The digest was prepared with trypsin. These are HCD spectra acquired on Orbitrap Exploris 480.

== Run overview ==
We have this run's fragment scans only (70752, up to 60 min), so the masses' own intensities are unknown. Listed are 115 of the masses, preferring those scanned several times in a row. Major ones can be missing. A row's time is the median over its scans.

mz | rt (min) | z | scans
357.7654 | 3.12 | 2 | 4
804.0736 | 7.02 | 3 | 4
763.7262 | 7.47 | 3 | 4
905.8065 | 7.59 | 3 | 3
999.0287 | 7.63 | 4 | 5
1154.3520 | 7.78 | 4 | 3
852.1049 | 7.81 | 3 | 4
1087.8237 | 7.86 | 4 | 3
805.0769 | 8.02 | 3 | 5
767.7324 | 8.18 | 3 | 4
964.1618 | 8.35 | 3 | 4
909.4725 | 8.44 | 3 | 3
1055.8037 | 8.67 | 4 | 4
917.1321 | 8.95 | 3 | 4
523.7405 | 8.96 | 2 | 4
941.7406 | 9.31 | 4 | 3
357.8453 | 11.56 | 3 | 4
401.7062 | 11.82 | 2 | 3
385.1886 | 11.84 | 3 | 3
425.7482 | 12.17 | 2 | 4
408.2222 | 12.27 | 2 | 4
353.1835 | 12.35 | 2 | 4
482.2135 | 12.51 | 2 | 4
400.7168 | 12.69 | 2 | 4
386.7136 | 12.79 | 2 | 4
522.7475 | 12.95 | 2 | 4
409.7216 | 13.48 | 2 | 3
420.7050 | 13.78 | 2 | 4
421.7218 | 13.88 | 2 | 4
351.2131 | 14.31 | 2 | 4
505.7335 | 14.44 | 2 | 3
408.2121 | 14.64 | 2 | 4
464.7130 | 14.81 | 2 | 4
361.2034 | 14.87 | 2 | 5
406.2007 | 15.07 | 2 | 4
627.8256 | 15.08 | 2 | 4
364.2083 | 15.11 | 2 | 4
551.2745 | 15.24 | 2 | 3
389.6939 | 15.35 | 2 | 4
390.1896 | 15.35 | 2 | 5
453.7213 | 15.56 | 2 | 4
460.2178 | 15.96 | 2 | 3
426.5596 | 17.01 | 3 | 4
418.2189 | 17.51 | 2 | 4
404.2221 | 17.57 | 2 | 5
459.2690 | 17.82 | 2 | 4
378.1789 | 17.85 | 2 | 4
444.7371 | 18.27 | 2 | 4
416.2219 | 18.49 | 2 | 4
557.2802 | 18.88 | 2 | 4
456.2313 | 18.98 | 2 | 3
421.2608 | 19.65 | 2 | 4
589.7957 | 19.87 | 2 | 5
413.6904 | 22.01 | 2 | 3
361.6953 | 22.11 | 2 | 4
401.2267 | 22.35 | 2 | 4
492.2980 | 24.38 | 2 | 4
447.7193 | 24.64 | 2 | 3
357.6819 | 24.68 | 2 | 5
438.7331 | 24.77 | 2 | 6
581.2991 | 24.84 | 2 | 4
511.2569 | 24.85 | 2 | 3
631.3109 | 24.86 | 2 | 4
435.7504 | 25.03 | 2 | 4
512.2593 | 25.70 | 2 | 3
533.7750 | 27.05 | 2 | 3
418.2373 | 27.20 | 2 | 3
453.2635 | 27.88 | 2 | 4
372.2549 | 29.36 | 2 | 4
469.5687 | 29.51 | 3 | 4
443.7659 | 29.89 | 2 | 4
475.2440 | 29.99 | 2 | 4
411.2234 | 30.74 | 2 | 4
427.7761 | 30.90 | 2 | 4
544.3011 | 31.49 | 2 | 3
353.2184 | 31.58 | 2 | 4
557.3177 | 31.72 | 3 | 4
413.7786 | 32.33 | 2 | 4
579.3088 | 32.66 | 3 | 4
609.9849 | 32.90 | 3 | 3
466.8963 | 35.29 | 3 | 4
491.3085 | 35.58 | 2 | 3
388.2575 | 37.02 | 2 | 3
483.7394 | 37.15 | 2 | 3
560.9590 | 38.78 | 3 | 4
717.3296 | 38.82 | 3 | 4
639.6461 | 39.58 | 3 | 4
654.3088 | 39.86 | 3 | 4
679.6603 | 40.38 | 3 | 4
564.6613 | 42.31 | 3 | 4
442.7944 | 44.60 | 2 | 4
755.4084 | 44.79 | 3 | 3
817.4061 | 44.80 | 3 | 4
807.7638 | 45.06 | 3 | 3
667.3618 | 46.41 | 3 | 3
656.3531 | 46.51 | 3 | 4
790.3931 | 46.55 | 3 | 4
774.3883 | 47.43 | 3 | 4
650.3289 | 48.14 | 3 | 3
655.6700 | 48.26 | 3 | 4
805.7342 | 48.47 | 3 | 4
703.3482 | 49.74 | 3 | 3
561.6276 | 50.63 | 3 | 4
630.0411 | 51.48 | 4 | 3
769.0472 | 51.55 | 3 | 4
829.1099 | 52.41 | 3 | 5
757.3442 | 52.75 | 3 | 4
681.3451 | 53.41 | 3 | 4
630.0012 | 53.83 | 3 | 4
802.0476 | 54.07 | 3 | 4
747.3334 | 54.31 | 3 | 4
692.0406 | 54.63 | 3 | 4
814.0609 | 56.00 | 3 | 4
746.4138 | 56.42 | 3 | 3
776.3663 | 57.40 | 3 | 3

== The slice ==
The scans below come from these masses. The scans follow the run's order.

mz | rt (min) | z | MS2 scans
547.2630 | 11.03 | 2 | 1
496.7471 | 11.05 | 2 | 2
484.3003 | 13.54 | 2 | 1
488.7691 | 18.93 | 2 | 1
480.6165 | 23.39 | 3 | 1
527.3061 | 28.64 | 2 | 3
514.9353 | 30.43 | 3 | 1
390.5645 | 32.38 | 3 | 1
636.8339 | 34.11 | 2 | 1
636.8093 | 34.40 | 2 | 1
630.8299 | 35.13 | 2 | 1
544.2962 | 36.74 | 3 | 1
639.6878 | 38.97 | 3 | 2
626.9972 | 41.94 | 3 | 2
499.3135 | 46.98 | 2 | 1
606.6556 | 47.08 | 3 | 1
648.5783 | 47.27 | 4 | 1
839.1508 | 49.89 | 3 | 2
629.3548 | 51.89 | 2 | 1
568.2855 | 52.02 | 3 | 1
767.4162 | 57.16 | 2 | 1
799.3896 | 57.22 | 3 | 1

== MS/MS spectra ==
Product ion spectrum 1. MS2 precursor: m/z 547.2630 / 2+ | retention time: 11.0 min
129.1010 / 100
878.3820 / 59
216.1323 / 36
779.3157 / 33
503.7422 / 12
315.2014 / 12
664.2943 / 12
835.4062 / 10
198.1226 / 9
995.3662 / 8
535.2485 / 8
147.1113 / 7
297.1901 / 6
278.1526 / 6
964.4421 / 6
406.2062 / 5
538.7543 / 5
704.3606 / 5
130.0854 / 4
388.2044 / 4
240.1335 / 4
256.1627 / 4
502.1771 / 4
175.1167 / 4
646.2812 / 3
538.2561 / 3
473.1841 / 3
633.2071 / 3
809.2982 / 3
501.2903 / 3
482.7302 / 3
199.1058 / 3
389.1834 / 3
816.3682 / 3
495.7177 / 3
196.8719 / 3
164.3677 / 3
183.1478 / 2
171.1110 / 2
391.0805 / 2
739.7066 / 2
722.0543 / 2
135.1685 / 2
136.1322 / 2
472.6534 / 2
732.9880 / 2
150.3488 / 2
Top hit: SKVDEEQMK - confident
Peaks accounted for: 129.1010 [y1-H2O+], 130.0854 [y1-NH3+], 147.1113 [y1+], 198.1226 [b2-H2O+], 199.1058 [b2-NH3+], 216.1323 [b2+], 278.1526 [y2+], 297.1901 [b3-H2O+], 315.2014 [b3+], 389.1834 [y3-NH3+], 406.2062 [y3+], 473.1841 [int(VDEE)], 503.7422 [y8++], 535.2485 [y4+], 538.2561 [parent-H2O++], 538.7543 [parent-H2O++ 13C], 646.2812 [y5-H2O+], 664.2943 [y5+], 779.3157 [y6+], 816.3682 [b7+], 878.3820 [y7+]

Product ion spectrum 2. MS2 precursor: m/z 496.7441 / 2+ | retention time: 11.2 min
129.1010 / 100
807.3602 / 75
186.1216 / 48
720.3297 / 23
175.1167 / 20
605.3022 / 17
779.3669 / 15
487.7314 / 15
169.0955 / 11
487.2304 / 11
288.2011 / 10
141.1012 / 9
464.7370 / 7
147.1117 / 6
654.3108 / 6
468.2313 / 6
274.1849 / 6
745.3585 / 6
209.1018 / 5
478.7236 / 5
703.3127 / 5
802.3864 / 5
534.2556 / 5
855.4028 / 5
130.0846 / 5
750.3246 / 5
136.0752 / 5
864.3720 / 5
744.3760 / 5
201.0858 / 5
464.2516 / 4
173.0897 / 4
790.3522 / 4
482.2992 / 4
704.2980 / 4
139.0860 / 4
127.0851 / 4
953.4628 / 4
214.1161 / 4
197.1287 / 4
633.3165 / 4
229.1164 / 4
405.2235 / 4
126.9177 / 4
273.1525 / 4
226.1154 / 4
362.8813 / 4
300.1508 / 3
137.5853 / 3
Top hit: GKSDAEVMR - confident
Peaks accounted for: 169.0955 [b2-NH3+], 173.0897 [int(AE-CO)], 175.1167 [y1+], 186.1216 [b2+], 201.0858 [int(AE)], 229.1164 [int(EV)], 273.1525 [b3+], 300.1508 [int(AEV)], 405.2235 [y3+], 468.2313 [y8++], 487.7314 [parent-H2O++], 605.3022 [y5+], 720.3297 [y6+], 807.3602 [y7+]

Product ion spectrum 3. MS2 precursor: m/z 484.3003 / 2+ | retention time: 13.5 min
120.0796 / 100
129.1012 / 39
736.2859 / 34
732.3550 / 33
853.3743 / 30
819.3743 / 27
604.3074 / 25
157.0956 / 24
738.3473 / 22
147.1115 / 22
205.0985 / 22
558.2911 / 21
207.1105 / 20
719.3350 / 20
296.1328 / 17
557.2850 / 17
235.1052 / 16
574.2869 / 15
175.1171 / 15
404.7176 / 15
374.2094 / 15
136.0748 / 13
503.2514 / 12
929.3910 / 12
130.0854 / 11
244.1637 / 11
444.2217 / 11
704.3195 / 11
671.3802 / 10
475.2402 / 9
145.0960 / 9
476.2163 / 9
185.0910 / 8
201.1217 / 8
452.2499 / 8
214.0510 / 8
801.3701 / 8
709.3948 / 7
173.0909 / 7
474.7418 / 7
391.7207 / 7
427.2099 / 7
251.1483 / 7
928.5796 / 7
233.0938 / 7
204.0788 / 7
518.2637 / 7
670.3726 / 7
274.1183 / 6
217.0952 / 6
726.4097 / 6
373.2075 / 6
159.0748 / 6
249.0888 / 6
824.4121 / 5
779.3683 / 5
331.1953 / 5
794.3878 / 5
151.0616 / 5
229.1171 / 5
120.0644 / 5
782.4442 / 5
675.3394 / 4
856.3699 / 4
Top hit: KLAPAVSPGK - possible
Peaks accounted for: 129.1012 [y1-H2O+], 130.0854 [y1-NH3+], 147.1115 [y1+], 709.3948 [y8-NH3+], 726.4097 [y8+]

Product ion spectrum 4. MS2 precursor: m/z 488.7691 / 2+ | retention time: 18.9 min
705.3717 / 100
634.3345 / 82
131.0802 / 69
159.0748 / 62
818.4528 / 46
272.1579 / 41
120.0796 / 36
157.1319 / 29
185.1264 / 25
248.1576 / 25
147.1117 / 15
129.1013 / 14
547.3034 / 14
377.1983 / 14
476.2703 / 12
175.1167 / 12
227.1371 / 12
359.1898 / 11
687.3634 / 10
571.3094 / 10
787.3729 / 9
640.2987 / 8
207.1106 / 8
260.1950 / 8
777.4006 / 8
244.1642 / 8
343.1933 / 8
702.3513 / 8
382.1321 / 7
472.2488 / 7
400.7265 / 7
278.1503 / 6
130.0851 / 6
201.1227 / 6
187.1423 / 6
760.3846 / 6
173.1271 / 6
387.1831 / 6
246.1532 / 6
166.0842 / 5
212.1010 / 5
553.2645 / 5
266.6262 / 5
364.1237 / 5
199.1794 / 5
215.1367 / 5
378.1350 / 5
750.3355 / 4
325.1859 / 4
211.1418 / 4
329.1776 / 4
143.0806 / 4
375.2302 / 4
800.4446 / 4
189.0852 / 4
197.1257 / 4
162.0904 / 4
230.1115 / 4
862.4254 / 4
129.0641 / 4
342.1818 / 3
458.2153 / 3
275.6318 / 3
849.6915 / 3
Top hit: SALASAVETK - confident
Peaks accounted for: 129.1013 [y1-H2O+], 130.0851 [y1-NH3+], 131.0802 [a2+], 147.1117 [y1+], 157.1319 [int(AL-CO)], 159.0748 [b2+], 185.1264 [int(AL)], 212.1010 [int(ASA-H2O)], 230.1115 [int(ASA)], 244.1642 [a3+], 248.1576 [y2+], 272.1579 [b3+], 325.1859 [b4-H2O+], 329.1776 [int(ASAV)], 343.1933 [b4+], 359.1898 [y3-H2O+], 377.1983 [y3+], 387.1831 [int(SAVE)], 400.7265 [y8-H2O++], 476.2703 [y4+], 547.3034 [y5+], 634.3345 [y6+], 687.3634 [y7-H2O+], 705.3717 [y7+], 800.4446 [y8-H2O+], 818.4528 [y8+]

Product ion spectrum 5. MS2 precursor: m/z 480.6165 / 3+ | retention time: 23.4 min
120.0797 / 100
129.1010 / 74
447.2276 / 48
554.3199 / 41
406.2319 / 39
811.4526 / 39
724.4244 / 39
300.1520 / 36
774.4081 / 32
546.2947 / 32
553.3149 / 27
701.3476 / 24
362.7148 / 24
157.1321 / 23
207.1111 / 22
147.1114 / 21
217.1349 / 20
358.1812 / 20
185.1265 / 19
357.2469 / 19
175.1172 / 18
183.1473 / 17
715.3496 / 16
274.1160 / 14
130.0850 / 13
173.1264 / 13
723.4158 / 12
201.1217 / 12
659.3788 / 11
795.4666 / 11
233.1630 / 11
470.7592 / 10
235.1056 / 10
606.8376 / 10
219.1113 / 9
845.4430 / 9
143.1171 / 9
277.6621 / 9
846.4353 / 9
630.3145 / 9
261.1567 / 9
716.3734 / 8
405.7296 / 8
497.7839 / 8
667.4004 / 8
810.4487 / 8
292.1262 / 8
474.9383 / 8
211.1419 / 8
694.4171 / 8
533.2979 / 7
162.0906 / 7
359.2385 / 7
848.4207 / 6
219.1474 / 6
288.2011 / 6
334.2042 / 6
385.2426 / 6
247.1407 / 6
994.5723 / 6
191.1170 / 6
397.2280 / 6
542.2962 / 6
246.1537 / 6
Top hit: KVFAAQTSHLPLK - confident
Peaks accounted for: 120.0797 [imm F], 129.1010 [y1-H2O+], 130.0850 [y1-NH3+], 147.1114 [y1+], 211.1419 [b2-NH3+], 357.2469 [y3+], 474.9383 [parent-NH3+++], 497.7839 [y9++], 533.2979 [y10++], 542.2962 [b10++], 606.8376 [y11++], 694.4171 [y6+], 795.4666 [y7+], 994.5723 [y9+]

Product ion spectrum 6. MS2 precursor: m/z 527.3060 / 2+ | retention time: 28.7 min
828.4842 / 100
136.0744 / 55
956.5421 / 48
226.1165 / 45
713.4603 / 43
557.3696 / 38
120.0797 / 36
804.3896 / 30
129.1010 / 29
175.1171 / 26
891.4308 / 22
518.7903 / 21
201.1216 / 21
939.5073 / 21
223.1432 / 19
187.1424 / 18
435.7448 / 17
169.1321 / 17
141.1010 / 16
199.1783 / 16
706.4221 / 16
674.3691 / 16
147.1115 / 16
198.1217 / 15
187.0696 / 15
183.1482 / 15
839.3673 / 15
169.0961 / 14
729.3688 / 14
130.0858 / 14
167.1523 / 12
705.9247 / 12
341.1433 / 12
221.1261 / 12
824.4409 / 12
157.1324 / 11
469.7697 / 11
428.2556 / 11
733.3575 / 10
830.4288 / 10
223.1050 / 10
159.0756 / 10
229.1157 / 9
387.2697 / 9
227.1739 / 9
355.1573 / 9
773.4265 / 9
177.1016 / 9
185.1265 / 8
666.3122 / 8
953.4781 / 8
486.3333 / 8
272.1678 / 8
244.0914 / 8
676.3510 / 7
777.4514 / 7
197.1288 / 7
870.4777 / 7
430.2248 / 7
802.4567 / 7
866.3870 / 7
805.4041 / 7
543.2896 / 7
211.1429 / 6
Top hit: PQDGVAVLVR - confident
Peaks accounted for: 175.1171 [y1+], 198.1217 [a2+], 226.1165 [b2+], 341.1433 [b3+], 387.2697 [y3+], 469.7697 [y9-H2O++], 486.3333 [y4+], 518.7903 [parent-NH3++], 557.3696 [y5+], 713.4603 [y7+], 828.4842 [y8+], 939.5073 [y9-NH3+], 956.5421 [y9+]

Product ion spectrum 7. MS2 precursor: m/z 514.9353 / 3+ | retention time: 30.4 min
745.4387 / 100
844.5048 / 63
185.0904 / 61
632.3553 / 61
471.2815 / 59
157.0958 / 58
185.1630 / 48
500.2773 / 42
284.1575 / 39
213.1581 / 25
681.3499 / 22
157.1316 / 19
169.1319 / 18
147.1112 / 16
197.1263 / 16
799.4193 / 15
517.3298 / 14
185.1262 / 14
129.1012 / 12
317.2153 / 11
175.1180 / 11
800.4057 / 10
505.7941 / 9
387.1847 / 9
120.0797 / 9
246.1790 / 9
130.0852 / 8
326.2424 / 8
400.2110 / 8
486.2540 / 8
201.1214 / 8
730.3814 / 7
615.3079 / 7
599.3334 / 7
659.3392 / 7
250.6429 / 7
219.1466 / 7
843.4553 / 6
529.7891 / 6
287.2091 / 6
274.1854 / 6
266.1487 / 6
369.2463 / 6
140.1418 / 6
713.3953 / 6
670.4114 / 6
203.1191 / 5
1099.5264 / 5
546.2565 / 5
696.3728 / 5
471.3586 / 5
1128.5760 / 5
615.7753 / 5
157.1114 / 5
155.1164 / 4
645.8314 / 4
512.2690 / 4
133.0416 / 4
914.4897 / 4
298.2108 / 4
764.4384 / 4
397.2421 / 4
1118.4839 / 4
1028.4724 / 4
Top hit: VILVGTC(+57.02)GQDPEVR - confident
Peaks accounted for: 133.0416 [imm C(cam)], 175.1180 [y1+], 185.1630 [a2+], 213.1581 [b2+], 250.6429 [y4++], 274.1854 [y2+], 326.2424 [b3+], 500.2773 [y4+], 615.3079 [y5+], 1118.4839 [y10+]

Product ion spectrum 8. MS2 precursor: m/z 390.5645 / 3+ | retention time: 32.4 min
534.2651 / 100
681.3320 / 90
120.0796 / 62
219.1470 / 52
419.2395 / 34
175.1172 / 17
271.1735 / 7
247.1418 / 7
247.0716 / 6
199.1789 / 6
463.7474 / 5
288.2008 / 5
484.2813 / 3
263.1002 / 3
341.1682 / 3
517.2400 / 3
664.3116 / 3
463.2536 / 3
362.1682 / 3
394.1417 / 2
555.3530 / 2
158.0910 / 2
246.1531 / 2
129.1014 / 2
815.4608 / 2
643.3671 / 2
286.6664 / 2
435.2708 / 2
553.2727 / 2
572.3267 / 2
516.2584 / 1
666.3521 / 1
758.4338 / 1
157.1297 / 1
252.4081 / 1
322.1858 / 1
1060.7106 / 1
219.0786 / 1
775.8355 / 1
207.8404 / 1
Top hit: LLQTAAHLFR - confident
Peaks accounted for: 120.0796 [imm F], 158.0910 [y1-NH3+], 175.1172 [y1+], 199.1789 [a2+], 286.6664 [y4++], 322.1858 [y2+], 435.2708 [y3+], 463.2536 [y8-H2O++], 463.7474 [y8-NH3++], 572.3267 [y4+], 643.3671 [y5+], 815.4608 [y7+]

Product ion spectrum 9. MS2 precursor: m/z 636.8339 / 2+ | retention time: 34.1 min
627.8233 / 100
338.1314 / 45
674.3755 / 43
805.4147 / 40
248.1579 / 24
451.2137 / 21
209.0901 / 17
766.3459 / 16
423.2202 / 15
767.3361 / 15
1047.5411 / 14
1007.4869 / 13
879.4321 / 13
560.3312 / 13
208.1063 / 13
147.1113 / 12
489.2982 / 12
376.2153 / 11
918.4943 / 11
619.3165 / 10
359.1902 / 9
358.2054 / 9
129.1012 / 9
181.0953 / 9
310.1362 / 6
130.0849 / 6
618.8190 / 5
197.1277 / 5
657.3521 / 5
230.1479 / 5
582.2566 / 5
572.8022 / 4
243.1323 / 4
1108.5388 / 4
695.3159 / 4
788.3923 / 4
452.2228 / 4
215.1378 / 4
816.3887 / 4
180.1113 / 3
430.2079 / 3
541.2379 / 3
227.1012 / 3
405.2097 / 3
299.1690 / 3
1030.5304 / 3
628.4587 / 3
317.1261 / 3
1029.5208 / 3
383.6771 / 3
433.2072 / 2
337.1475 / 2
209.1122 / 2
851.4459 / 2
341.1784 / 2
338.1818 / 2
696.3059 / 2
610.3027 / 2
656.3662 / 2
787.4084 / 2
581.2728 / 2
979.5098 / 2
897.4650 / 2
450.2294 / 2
Top hit: QPELMNALQTK - confident
Peaks accounted for: 129.1012 [y1-H2O+], 130.0849 [y1-NH3+], 147.1113 [y1+], 208.1063 [b2-H2O+], 209.0901 [b2-NH3+], 209.1122 [b2-H2O+ 13C], 215.1378 [int(EL-CO)], 227.1012 [int(PE)], 230.1479 [y2-H2O+], 243.1323 [int(EL)], 248.1579 [y2+], 299.1690 [int(NAL)], 317.1261 [int(MNA)], 337.1475 [b3-H2O+], 338.1314 [b3-NH3+], 358.2054 [y3-H2O+], 359.1902 [y3-NH3+], 376.2153 [y3+], 430.2079 [int(LMNA)], 450.2294 [b4-H2O+], 451.2137 [b4-NH3+], 489.2982 [y4+], 560.3312 [y5+], 572.8022 [y10++], 581.2728 [b5-H2O+], 582.2566 [b5-NH3+], 627.8233 [parent-H2O++], 656.3662 [y6-H2O+], 657.3521 [y6-NH3+], 674.3755 [y6+], 695.3159 [b6-H2O+], 766.3459 [b7-H2O+], 767.3361 [b7-NH3+], 787.4084 [y7-H2O+], 788.3923 [y7-NH3+], 805.4147 [y7+], 879.4321 [b8-H2O+], 918.4943 [y8+], 1007.4869 [b9-H2O+], 1029.5208 [y9-H2O+], 1030.5304 [y9-H2O+ 13C], 1047.5411 [y9+], 1108.5388 [b10-H2O+]

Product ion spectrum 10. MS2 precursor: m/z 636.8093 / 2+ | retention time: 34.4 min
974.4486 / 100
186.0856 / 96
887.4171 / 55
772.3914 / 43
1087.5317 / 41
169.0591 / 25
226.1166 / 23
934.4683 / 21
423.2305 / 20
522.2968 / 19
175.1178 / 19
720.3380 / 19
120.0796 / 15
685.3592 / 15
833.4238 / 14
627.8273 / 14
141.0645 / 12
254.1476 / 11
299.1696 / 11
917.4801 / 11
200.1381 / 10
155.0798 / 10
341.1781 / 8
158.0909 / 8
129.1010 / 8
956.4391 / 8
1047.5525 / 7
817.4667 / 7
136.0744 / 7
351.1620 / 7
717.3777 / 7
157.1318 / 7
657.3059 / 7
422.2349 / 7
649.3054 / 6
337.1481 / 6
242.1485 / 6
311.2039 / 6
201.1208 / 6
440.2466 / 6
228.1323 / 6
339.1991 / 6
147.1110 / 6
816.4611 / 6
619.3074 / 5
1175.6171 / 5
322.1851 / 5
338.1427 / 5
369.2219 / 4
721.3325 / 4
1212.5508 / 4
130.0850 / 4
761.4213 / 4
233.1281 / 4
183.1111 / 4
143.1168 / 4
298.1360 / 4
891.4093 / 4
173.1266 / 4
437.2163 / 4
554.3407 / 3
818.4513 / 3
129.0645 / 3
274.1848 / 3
Top hit: ANISDSYVTFR - probable
Peaks accounted for: 120.0796 [imm F], 136.0744 [imm Y], 158.0909 [a2+], 169.0591 [b2-NH3+], 173.1266 [int(IS-CO)], 175.1178 [y1+], 183.1111 [int(IS-H2O)], 186.0856 [b2+], 200.1381 [int(NI-CO)], 201.1208 [int(IS)], 228.1323 [int(NI)], 299.1696 [b3+], 322.1851 [y2+], 423.2305 [y3+], 522.2968 [y4+], 685.3592 [y5+], 772.3914 [y6+], 887.4171 [y7+], 956.4391 [y8-H2O+], 974.4486 [y8+], 1087.5317 [y9+]

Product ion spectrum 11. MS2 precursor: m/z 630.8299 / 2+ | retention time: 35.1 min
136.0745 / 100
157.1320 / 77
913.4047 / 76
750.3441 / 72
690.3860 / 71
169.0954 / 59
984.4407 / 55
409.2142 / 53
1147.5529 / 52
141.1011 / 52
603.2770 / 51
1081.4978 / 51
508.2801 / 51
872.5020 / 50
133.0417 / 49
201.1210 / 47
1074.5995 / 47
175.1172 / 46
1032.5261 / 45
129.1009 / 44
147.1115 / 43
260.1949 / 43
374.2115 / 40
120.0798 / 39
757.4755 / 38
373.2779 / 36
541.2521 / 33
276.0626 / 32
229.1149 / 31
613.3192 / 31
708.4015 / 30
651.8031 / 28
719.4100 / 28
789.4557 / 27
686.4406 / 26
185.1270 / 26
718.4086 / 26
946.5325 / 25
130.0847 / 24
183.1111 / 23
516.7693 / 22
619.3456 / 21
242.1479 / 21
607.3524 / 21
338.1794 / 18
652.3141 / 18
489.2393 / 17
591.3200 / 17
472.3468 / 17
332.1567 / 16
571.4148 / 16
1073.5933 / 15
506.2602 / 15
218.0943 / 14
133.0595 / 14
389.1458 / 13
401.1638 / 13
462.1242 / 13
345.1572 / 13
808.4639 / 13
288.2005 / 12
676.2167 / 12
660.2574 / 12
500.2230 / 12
Top hit: IDC(+57.02)DADVVILK - probable
Peaks accounted for: 129.1009 [y1-H2O+], 130.0847 [y1-NH3+], 133.0417 [imm C(cam)], 147.1115 [y1+], 201.1210 [a2+], 229.1149 [b2+], 260.1949 [y2+], 373.2779 [y3+], 389.1458 [b3+], 401.1638 [int(DADV)], 462.1242 [int(DC(+57.02)DA)], 472.3468 [y4+], 516.7693 [y9++], 571.4148 [y5+], 686.4406 [y6+], 757.4755 [y7+], 872.5020 [y8+], 1032.5261 [y9+], 1147.5529 [y10+]

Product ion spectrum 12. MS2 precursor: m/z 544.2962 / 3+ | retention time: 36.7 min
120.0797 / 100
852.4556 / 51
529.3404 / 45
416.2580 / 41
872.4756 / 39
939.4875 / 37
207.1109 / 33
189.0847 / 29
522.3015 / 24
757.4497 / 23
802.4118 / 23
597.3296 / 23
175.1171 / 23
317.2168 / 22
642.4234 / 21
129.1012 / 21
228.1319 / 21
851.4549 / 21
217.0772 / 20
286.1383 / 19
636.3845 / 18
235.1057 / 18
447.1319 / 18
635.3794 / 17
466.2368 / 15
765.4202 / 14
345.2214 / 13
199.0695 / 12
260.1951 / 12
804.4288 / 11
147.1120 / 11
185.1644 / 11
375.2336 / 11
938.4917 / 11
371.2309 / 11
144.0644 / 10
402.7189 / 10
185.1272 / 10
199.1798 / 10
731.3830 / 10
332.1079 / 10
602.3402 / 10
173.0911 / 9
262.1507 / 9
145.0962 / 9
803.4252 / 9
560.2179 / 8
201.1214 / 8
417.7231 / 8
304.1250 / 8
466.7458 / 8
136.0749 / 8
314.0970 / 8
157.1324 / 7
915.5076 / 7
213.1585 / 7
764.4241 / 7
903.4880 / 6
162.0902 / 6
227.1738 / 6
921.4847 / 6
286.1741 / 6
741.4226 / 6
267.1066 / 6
Top hit: not identified

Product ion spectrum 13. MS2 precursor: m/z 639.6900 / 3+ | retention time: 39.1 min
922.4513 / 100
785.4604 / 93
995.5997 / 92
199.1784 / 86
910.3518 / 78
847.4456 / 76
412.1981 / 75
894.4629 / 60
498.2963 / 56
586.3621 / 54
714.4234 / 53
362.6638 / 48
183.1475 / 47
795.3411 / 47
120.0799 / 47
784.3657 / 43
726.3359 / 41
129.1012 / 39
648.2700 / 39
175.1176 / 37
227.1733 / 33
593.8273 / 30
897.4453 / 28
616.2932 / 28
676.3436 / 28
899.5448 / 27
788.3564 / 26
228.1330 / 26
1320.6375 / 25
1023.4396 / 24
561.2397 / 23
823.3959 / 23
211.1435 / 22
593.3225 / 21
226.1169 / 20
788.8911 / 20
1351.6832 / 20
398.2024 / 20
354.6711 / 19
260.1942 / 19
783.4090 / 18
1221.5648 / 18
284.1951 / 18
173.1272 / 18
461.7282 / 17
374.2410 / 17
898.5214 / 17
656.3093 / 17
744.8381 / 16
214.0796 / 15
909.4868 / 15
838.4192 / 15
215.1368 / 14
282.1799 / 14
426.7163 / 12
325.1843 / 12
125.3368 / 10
Top hit: VPERDEPVPLAQGLLQR - confident
Peaks accounted for: 175.1176 [y1+], 282.1799 [int(PLA)], 284.1951 [int(GLL)], 354.6711 [b6-H2O++], 412.1981 [b7++], 461.7282 [b8++], 498.2963 [y9++], 586.3621 [y5+], 593.3225 [b11-H2O++], 593.8273 [b11-H2O++ 13C], 714.4234 [y6+], 726.3359 [b6+], 785.4604 [y7+], 823.3959 [b7+], 894.4629 [a8+], 909.4868 [y16++], 922.4513 [b8+], 995.5997 [y9+]

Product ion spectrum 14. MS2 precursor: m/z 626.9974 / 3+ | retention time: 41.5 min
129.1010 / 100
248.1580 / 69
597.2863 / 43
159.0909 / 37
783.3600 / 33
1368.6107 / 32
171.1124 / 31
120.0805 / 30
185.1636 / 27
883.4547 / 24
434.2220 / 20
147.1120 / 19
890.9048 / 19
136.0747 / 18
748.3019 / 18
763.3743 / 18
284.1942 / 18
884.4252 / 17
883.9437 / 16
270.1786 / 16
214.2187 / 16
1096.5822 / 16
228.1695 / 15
Top hit: LGIVKPWNSTWYAN(+0.98)TK - confident
Peaks accounted for: 129.1010 [y1-H2O+], 136.0747 [imm Y], 147.1120 [y1+], 159.0909 [imm W], 171.1124 [b2+], 228.1695 [int(VK)], 248.1580 [y2+], 270.1786 [int(GIV)], 284.1942 [b3+], 434.2220 [y4+], 597.2863 [y5+], 783.3600 [y6+], 883.4547 [y15++], 884.4252 [y7+], 1368.6107 [y11+]

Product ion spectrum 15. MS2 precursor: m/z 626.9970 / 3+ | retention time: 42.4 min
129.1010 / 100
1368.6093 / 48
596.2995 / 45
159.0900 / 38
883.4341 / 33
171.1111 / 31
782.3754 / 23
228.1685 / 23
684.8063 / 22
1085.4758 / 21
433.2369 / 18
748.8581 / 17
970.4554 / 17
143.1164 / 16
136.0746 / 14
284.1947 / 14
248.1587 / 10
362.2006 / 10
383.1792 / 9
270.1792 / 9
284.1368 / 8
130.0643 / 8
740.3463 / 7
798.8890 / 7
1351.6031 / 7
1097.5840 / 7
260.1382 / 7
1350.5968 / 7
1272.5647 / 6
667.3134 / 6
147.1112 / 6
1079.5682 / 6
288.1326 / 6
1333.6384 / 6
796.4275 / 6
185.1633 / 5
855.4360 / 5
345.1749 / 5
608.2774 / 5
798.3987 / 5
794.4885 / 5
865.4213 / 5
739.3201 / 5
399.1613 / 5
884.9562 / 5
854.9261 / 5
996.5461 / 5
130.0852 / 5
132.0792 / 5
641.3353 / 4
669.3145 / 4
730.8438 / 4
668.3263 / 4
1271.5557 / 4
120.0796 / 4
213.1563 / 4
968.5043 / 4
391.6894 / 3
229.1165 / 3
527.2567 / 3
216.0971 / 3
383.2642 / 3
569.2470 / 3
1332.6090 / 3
Same precursor as scan 14. A modification may sit on another residue here, which would move the fragments between the two sites. Recurring here: scan 14's b2+, b3+, y1+, y2+ and y11+.
Top hit: LGIVKPWN(+0.98)STWYANTK - confident
Peaks accounted for: 129.1010 [y1-H2O+], 130.0852 [y1-NH3+], 136.0746 [imm Y], 143.1164 [a2+], 147.1112 [y1+], 159.0900 [imm W], 171.1111 [b2+], 185.1633 [int(IV-CO)], 213.1563 [int(IV)], 216.0971 [int(NT)], 228.1685 [int(VK)], 248.1587 [y2+], 260.1382 [int(TW-CO)], 270.1792 [int(GIV)], 284.1368 [int(PW)], 284.1947 [b3+], 288.1326 [int(TW)], 345.1749 [y3-NH3+], 362.2006 [y3+], 383.1792 [y6-NH3++], 383.2642 [b4+], 391.6894 [y6++], 399.1613 [int(PWN(+0.98))], 433.2369 [y4+], 527.2567 [int(KPWN(+0.98))], 596.2995 [y5+], 684.8063 [y11++], 740.3463 [y12-NH3++], 748.8581 [y12++], 782.3754 [y6+], 794.4885 [b7+], 798.3987 [y13++], 854.9261 [y14++], 865.4213 [y7-H2O+], 883.4341 [y7+], 970.4554 [y8+], 996.5461 [b9+], 1079.5682 [b10-H2O+], 1085.4758 [y9+], 1097.5840 [b10+], 1271.5557 [y10+], 1350.5968 [y11-H2O+], 1351.6031 [y11-NH3+], 1368.6093 [y11+]

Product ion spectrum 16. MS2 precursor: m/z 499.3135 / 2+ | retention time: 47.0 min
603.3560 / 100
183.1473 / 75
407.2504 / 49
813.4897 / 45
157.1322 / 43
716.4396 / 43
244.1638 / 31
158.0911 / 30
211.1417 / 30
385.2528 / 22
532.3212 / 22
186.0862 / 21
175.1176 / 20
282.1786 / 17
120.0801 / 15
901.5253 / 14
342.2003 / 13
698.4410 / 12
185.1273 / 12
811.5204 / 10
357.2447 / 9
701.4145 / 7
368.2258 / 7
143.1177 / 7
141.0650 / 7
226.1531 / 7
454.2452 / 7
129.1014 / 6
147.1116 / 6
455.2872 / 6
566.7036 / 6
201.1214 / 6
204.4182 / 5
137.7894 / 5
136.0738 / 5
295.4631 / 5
Top hit: ALPLAFPLR - confident
Peaks accounted for: 120.0801 [imm F], 157.1322 [a2+], 158.0911 [y1-NH3+], 175.1176 [y1+], 183.1473 [int(LP-CO)], 185.1273 [b2+], 211.1417 [int(LP)], 282.1786 [b3+], 368.2258 [y3-NH3+], 385.2528 [y3+], 407.2504 [y7++], 532.3212 [y4+], 603.3560 [y5+], 716.4396 [y6+], 813.4897 [y7+]

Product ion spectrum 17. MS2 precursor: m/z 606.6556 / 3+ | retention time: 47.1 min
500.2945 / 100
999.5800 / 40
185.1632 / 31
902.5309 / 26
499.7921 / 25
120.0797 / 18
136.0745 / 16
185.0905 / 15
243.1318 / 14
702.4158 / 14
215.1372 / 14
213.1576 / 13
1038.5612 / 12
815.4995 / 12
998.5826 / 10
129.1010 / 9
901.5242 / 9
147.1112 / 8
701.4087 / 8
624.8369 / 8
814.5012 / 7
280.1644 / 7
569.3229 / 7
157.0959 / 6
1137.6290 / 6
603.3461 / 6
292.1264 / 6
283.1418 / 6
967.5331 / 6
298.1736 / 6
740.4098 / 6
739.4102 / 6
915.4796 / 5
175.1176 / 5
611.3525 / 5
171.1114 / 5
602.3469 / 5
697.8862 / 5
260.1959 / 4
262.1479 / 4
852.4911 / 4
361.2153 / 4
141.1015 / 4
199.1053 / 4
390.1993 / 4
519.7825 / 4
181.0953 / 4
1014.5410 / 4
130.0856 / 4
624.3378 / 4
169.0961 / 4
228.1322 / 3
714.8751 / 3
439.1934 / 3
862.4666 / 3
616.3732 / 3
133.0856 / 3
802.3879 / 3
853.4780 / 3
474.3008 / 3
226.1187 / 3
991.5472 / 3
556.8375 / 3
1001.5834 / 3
Top hit: LEFYQVADLQHIVSR - confident
Peaks accounted for: 120.0797 [imm F], 136.0745 [imm Y], 175.1176 [y1+], 215.1372 [a2+], 243.1318 [b2+], 262.1479 [y2+], 361.2153 [y3+], 390.1993 [b3+], 439.1934 [int(FYQ)], 474.3008 [y4+], 519.7825 [y9++], 569.3229 [y10++], 611.3525 [y5+], 624.3378 [y11-H2O++], 624.8369 [y11-NH3++], 714.8751 [y12++], 739.4102 [y6+], 852.4911 [y7+], 967.5331 [y8+], 1038.5612 [y9+], 1137.6290 [y10+]

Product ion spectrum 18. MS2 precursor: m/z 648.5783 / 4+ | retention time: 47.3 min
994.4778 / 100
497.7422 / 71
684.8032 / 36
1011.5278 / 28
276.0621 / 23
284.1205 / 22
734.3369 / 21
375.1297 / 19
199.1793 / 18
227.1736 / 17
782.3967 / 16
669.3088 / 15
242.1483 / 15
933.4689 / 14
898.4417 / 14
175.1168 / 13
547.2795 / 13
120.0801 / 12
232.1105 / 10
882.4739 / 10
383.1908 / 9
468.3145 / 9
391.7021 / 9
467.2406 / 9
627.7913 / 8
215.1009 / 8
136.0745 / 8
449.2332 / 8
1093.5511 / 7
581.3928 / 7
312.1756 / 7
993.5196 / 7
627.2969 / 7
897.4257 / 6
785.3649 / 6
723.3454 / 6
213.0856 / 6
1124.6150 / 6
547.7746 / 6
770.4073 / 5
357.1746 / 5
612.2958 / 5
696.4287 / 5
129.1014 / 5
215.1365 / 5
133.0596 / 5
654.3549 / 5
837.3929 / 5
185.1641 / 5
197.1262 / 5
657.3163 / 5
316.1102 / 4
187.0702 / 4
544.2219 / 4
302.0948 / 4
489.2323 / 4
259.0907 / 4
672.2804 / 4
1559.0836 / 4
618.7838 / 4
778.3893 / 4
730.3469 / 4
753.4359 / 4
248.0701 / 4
Top hit: IILQLDGEEIVDC(+57.02)VPDIGYHHR - confident
Peaks accounted for: 136.0745 [imm Y], 175.1168 [y1+], 187.0702 [int(GE)], 197.1262 [int(VP)], 199.1793 [a2+], 213.0856 [int(PD)], 215.1009 [int(VD)], 227.1736 [b2+], 242.1483 [int(LQ)], 248.0701 [int(DC(+57.02)-CO)], 259.0907 [int(EE)], 276.0621 [int(DC(+57.02))], 302.0948 [int(DGE)], 312.1756 [y2+], 316.1102 [int(GEE)], 357.1746 [int(QLD)], 375.1297 [int(VDC(+57.02))], 383.1908 [y6-NH3++], 391.7021 [y6++], 449.2332 [y3+], 468.3145 [b4+], 489.2323 [y8-NH3++], 497.7422 [y8++], 547.2795 [y9++], 581.3928 [b5+], 612.2958 [y4+], 618.7838 [y10-NH3++], 627.2969 [y10++], 669.3088 [y5+], 684.8032 [y11++], 696.4287 [b6+], 734.3369 [y12++], 753.4359 [b7+], 782.3967 [y6+], 882.4739 [b8+], 897.4257 [y7+], 993.5196 [b9-H2O+], 994.4778 [y8+], 1011.5278 [b9+], 1093.5511 [y9+], 1124.6150 [b10+]

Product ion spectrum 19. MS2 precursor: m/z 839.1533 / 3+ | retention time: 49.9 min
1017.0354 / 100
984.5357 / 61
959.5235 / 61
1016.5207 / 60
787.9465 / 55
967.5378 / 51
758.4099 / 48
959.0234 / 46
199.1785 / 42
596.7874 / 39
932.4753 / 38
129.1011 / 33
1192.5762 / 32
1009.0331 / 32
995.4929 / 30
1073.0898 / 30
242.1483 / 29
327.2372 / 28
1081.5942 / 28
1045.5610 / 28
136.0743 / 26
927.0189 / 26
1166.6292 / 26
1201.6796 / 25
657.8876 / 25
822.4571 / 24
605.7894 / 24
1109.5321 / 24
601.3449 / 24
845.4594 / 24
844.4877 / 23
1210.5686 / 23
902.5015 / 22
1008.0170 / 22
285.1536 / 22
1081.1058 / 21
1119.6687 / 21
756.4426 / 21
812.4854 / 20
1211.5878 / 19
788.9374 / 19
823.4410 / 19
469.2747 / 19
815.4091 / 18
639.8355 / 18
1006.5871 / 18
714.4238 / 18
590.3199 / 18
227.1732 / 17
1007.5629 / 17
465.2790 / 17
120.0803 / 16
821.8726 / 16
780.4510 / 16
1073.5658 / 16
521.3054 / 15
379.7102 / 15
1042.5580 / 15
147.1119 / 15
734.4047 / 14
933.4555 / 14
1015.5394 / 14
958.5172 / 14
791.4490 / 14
Top hit: IAGINIPDHKHTVIALTSIFGIGK - probable
Peaks accounted for: 120.0803 [imm F], 129.1011 [y1-H2O+], 147.1119 [y1+], 242.1483 [b3+], 469.2747 [b5+], 521.3054 [y5+], 590.3199 [b11-NH3++], 959.0234 [y18-NH3++], 959.5235 [y18-NH3++ 13C], 967.5378 [y18++], 1006.5871 [y10+], 1042.5580 [b10-NH3+], 1081.1058 [y20++], 1119.6687 [y11+], 1201.6796 [y23++]

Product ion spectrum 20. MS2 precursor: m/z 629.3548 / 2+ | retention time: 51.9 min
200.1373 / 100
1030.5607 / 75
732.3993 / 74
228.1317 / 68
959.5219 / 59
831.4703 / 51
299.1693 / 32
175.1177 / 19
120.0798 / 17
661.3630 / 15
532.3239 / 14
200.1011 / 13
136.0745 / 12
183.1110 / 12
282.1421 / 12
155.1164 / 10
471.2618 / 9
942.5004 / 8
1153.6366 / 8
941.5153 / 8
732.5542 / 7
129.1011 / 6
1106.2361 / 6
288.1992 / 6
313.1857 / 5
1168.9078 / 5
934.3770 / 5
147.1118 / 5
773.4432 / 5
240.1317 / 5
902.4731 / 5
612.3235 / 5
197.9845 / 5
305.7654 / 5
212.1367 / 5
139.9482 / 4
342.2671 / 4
Top hit: NLAQVAELMIR - confident
Peaks accounted for: 175.1177 [y1+], 200.1011 [int(AQ)], 200.1373 [a2+], 228.1317 [b2+], 282.1421 [b3-NH3+], 288.1992 [y2+], 299.1693 [b3+], 313.1857 [int(LAQ)], 471.2618 [y8-H2O++], 532.3239 [y4+], 661.3630 [y5+], 732.3993 [y6+], 831.4703 [y7+], 941.5153 [y8-H2O+], 942.5004 [y8-NH3+], 959.5219 [y8+], 1030.5607 [y9+]

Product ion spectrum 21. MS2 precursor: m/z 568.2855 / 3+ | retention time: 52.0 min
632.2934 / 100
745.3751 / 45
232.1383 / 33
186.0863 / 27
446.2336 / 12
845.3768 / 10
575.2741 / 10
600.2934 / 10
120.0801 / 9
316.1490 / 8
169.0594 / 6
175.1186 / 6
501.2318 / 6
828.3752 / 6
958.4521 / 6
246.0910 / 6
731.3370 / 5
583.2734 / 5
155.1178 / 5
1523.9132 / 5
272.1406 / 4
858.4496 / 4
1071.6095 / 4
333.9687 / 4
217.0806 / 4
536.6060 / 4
Top hit: ANVSEVMNIIGEVDGR - confident
Peaks accounted for: 169.0594 [b2-NH3+], 175.1186 [y1+], 186.0863 [b2+], 217.0806 [int(SE)], 232.1383 [y2+], 246.0910 [int(MN)], 316.1490 [int(VSE)], 446.2336 [y4+], 501.2318 [b5+], 575.2741 [y5+], 583.2734 [b6-NH3+], 600.2934 [b6+], 632.2934 [y6+], 731.3370 [b7+], 745.3751 [y7+], 845.3768 [b8+], 858.4496 [y8+], 958.4521 [b9+]

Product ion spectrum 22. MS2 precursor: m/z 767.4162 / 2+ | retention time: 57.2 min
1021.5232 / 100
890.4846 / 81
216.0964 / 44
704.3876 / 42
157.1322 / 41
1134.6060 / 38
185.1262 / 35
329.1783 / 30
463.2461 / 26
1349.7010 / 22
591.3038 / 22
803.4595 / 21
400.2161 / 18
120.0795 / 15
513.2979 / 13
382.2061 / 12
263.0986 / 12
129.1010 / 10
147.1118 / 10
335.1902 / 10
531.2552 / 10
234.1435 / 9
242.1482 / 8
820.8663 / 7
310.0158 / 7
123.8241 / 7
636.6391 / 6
Top hit: AISQLMSVIQGATSK - confident
Peaks accounted for: 129.1010 [y1-H2O+], 147.1118 [y1+], 157.1322 [a2+], 185.1262 [b2+], 216.0964 [int(SQ)], 234.1435 [y2+], 242.1482 [int(QL)], 329.1783 [int(ISQ)], 335.1902 [y3+], 382.2061 [b4-H2O+], 400.2161 [b4+], 463.2461 [y5+], 513.2979 [b5+], 591.3038 [y6+], 704.3876 [y7+], 803.4595 [y8+], 890.4846 [y9+], 1021.5232 [y10+], 1134.6060 [y11+], 1349.7010 [y13+]

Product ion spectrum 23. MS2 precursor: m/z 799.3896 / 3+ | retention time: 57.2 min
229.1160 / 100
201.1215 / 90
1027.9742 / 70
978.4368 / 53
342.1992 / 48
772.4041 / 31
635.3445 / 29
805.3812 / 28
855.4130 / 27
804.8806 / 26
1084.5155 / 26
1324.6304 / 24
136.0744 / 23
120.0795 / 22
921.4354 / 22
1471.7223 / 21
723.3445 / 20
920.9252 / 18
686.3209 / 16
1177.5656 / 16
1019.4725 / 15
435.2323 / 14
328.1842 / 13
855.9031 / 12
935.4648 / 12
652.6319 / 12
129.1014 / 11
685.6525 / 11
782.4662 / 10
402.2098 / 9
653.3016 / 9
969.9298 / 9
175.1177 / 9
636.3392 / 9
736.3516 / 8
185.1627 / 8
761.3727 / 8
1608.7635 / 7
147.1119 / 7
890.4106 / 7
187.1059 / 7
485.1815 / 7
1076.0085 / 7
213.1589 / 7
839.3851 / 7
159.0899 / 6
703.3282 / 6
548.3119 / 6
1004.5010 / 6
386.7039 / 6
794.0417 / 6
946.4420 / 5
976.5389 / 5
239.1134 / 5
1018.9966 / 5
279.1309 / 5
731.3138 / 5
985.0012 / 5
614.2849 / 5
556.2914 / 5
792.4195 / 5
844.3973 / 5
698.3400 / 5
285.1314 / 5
Top hit: DLIVDMTHFFNQYHSIRPY - confident
Peaks accounted for: 120.0795 [imm F], 136.0744 [imm Y], 185.1627 [int(IV-CO)], 201.1215 [a2+], 213.1589 [int(IV)], 229.1160 [b2+], 239.1134 [int(TH)], 279.1309 [y2+], 285.1314 [int(HF)], 328.1842 [int(IVD)], 342.1992 [b3+], 386.7039 [y6++], 435.2323 [y3+], 548.3119 [y4+], 556.2914 [b5+], 635.3445 [y5+], 685.6525 [y16+++], 723.3445 [y17+++], 736.3516 [y11++], 772.4041 [y6+], 804.8806 [y12++], 805.3812 [y12++ 13C], 855.4130 [y13++], 920.9252 [y14++], 935.4648 [y7+], 969.9298 [y15-NH3++], 978.4368 [y15++], 1027.9742 [y16++], 1076.0085 [y17-NH3++], 1084.5155 [y17++], 1177.5656 [y9+], 1324.6304 [y10+], 1608.7635 [y12+]

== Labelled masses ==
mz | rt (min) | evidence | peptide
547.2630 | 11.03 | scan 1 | SKVDEEQMK
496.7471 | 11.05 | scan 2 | GKSDAEVMR
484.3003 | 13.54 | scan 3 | KLAPAVSPGK (uncertain)
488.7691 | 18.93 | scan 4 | SALASAVETK
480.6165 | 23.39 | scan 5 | KVFAAQTSHLPLK
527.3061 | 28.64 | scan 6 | PQDGVAVLVR
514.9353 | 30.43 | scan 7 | VILVGTC(+57.02)GQDPEVR
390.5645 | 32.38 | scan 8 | LLQTAAHLFR
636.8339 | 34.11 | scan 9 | QPELMNALQTK
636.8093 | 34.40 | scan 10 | ANISDSYVTFR
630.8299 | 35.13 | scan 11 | IDC(+57.02)DADVVILK
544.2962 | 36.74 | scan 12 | unknown
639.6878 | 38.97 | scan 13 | VPERDEPVPLAQGLLQR
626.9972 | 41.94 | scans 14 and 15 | LGIVKPWN(+0.98)STWYANTK
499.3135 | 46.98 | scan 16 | ALPLAFPLR
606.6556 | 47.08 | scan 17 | LEFYQVADLQHIVSR
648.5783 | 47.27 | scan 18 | IILQLDGEEIVDC(+57.02)VPDIGYHHR
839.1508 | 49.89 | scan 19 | IAGINIPDHKHTVIALTSIFGIGK
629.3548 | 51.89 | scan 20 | NLAQVAELMIR
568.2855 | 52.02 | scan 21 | ANVSEVMNIIGEVDGR
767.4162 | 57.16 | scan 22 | AISQLMSVIQGATSK
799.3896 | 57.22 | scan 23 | DLIVDMTHFFNQYHSIRPY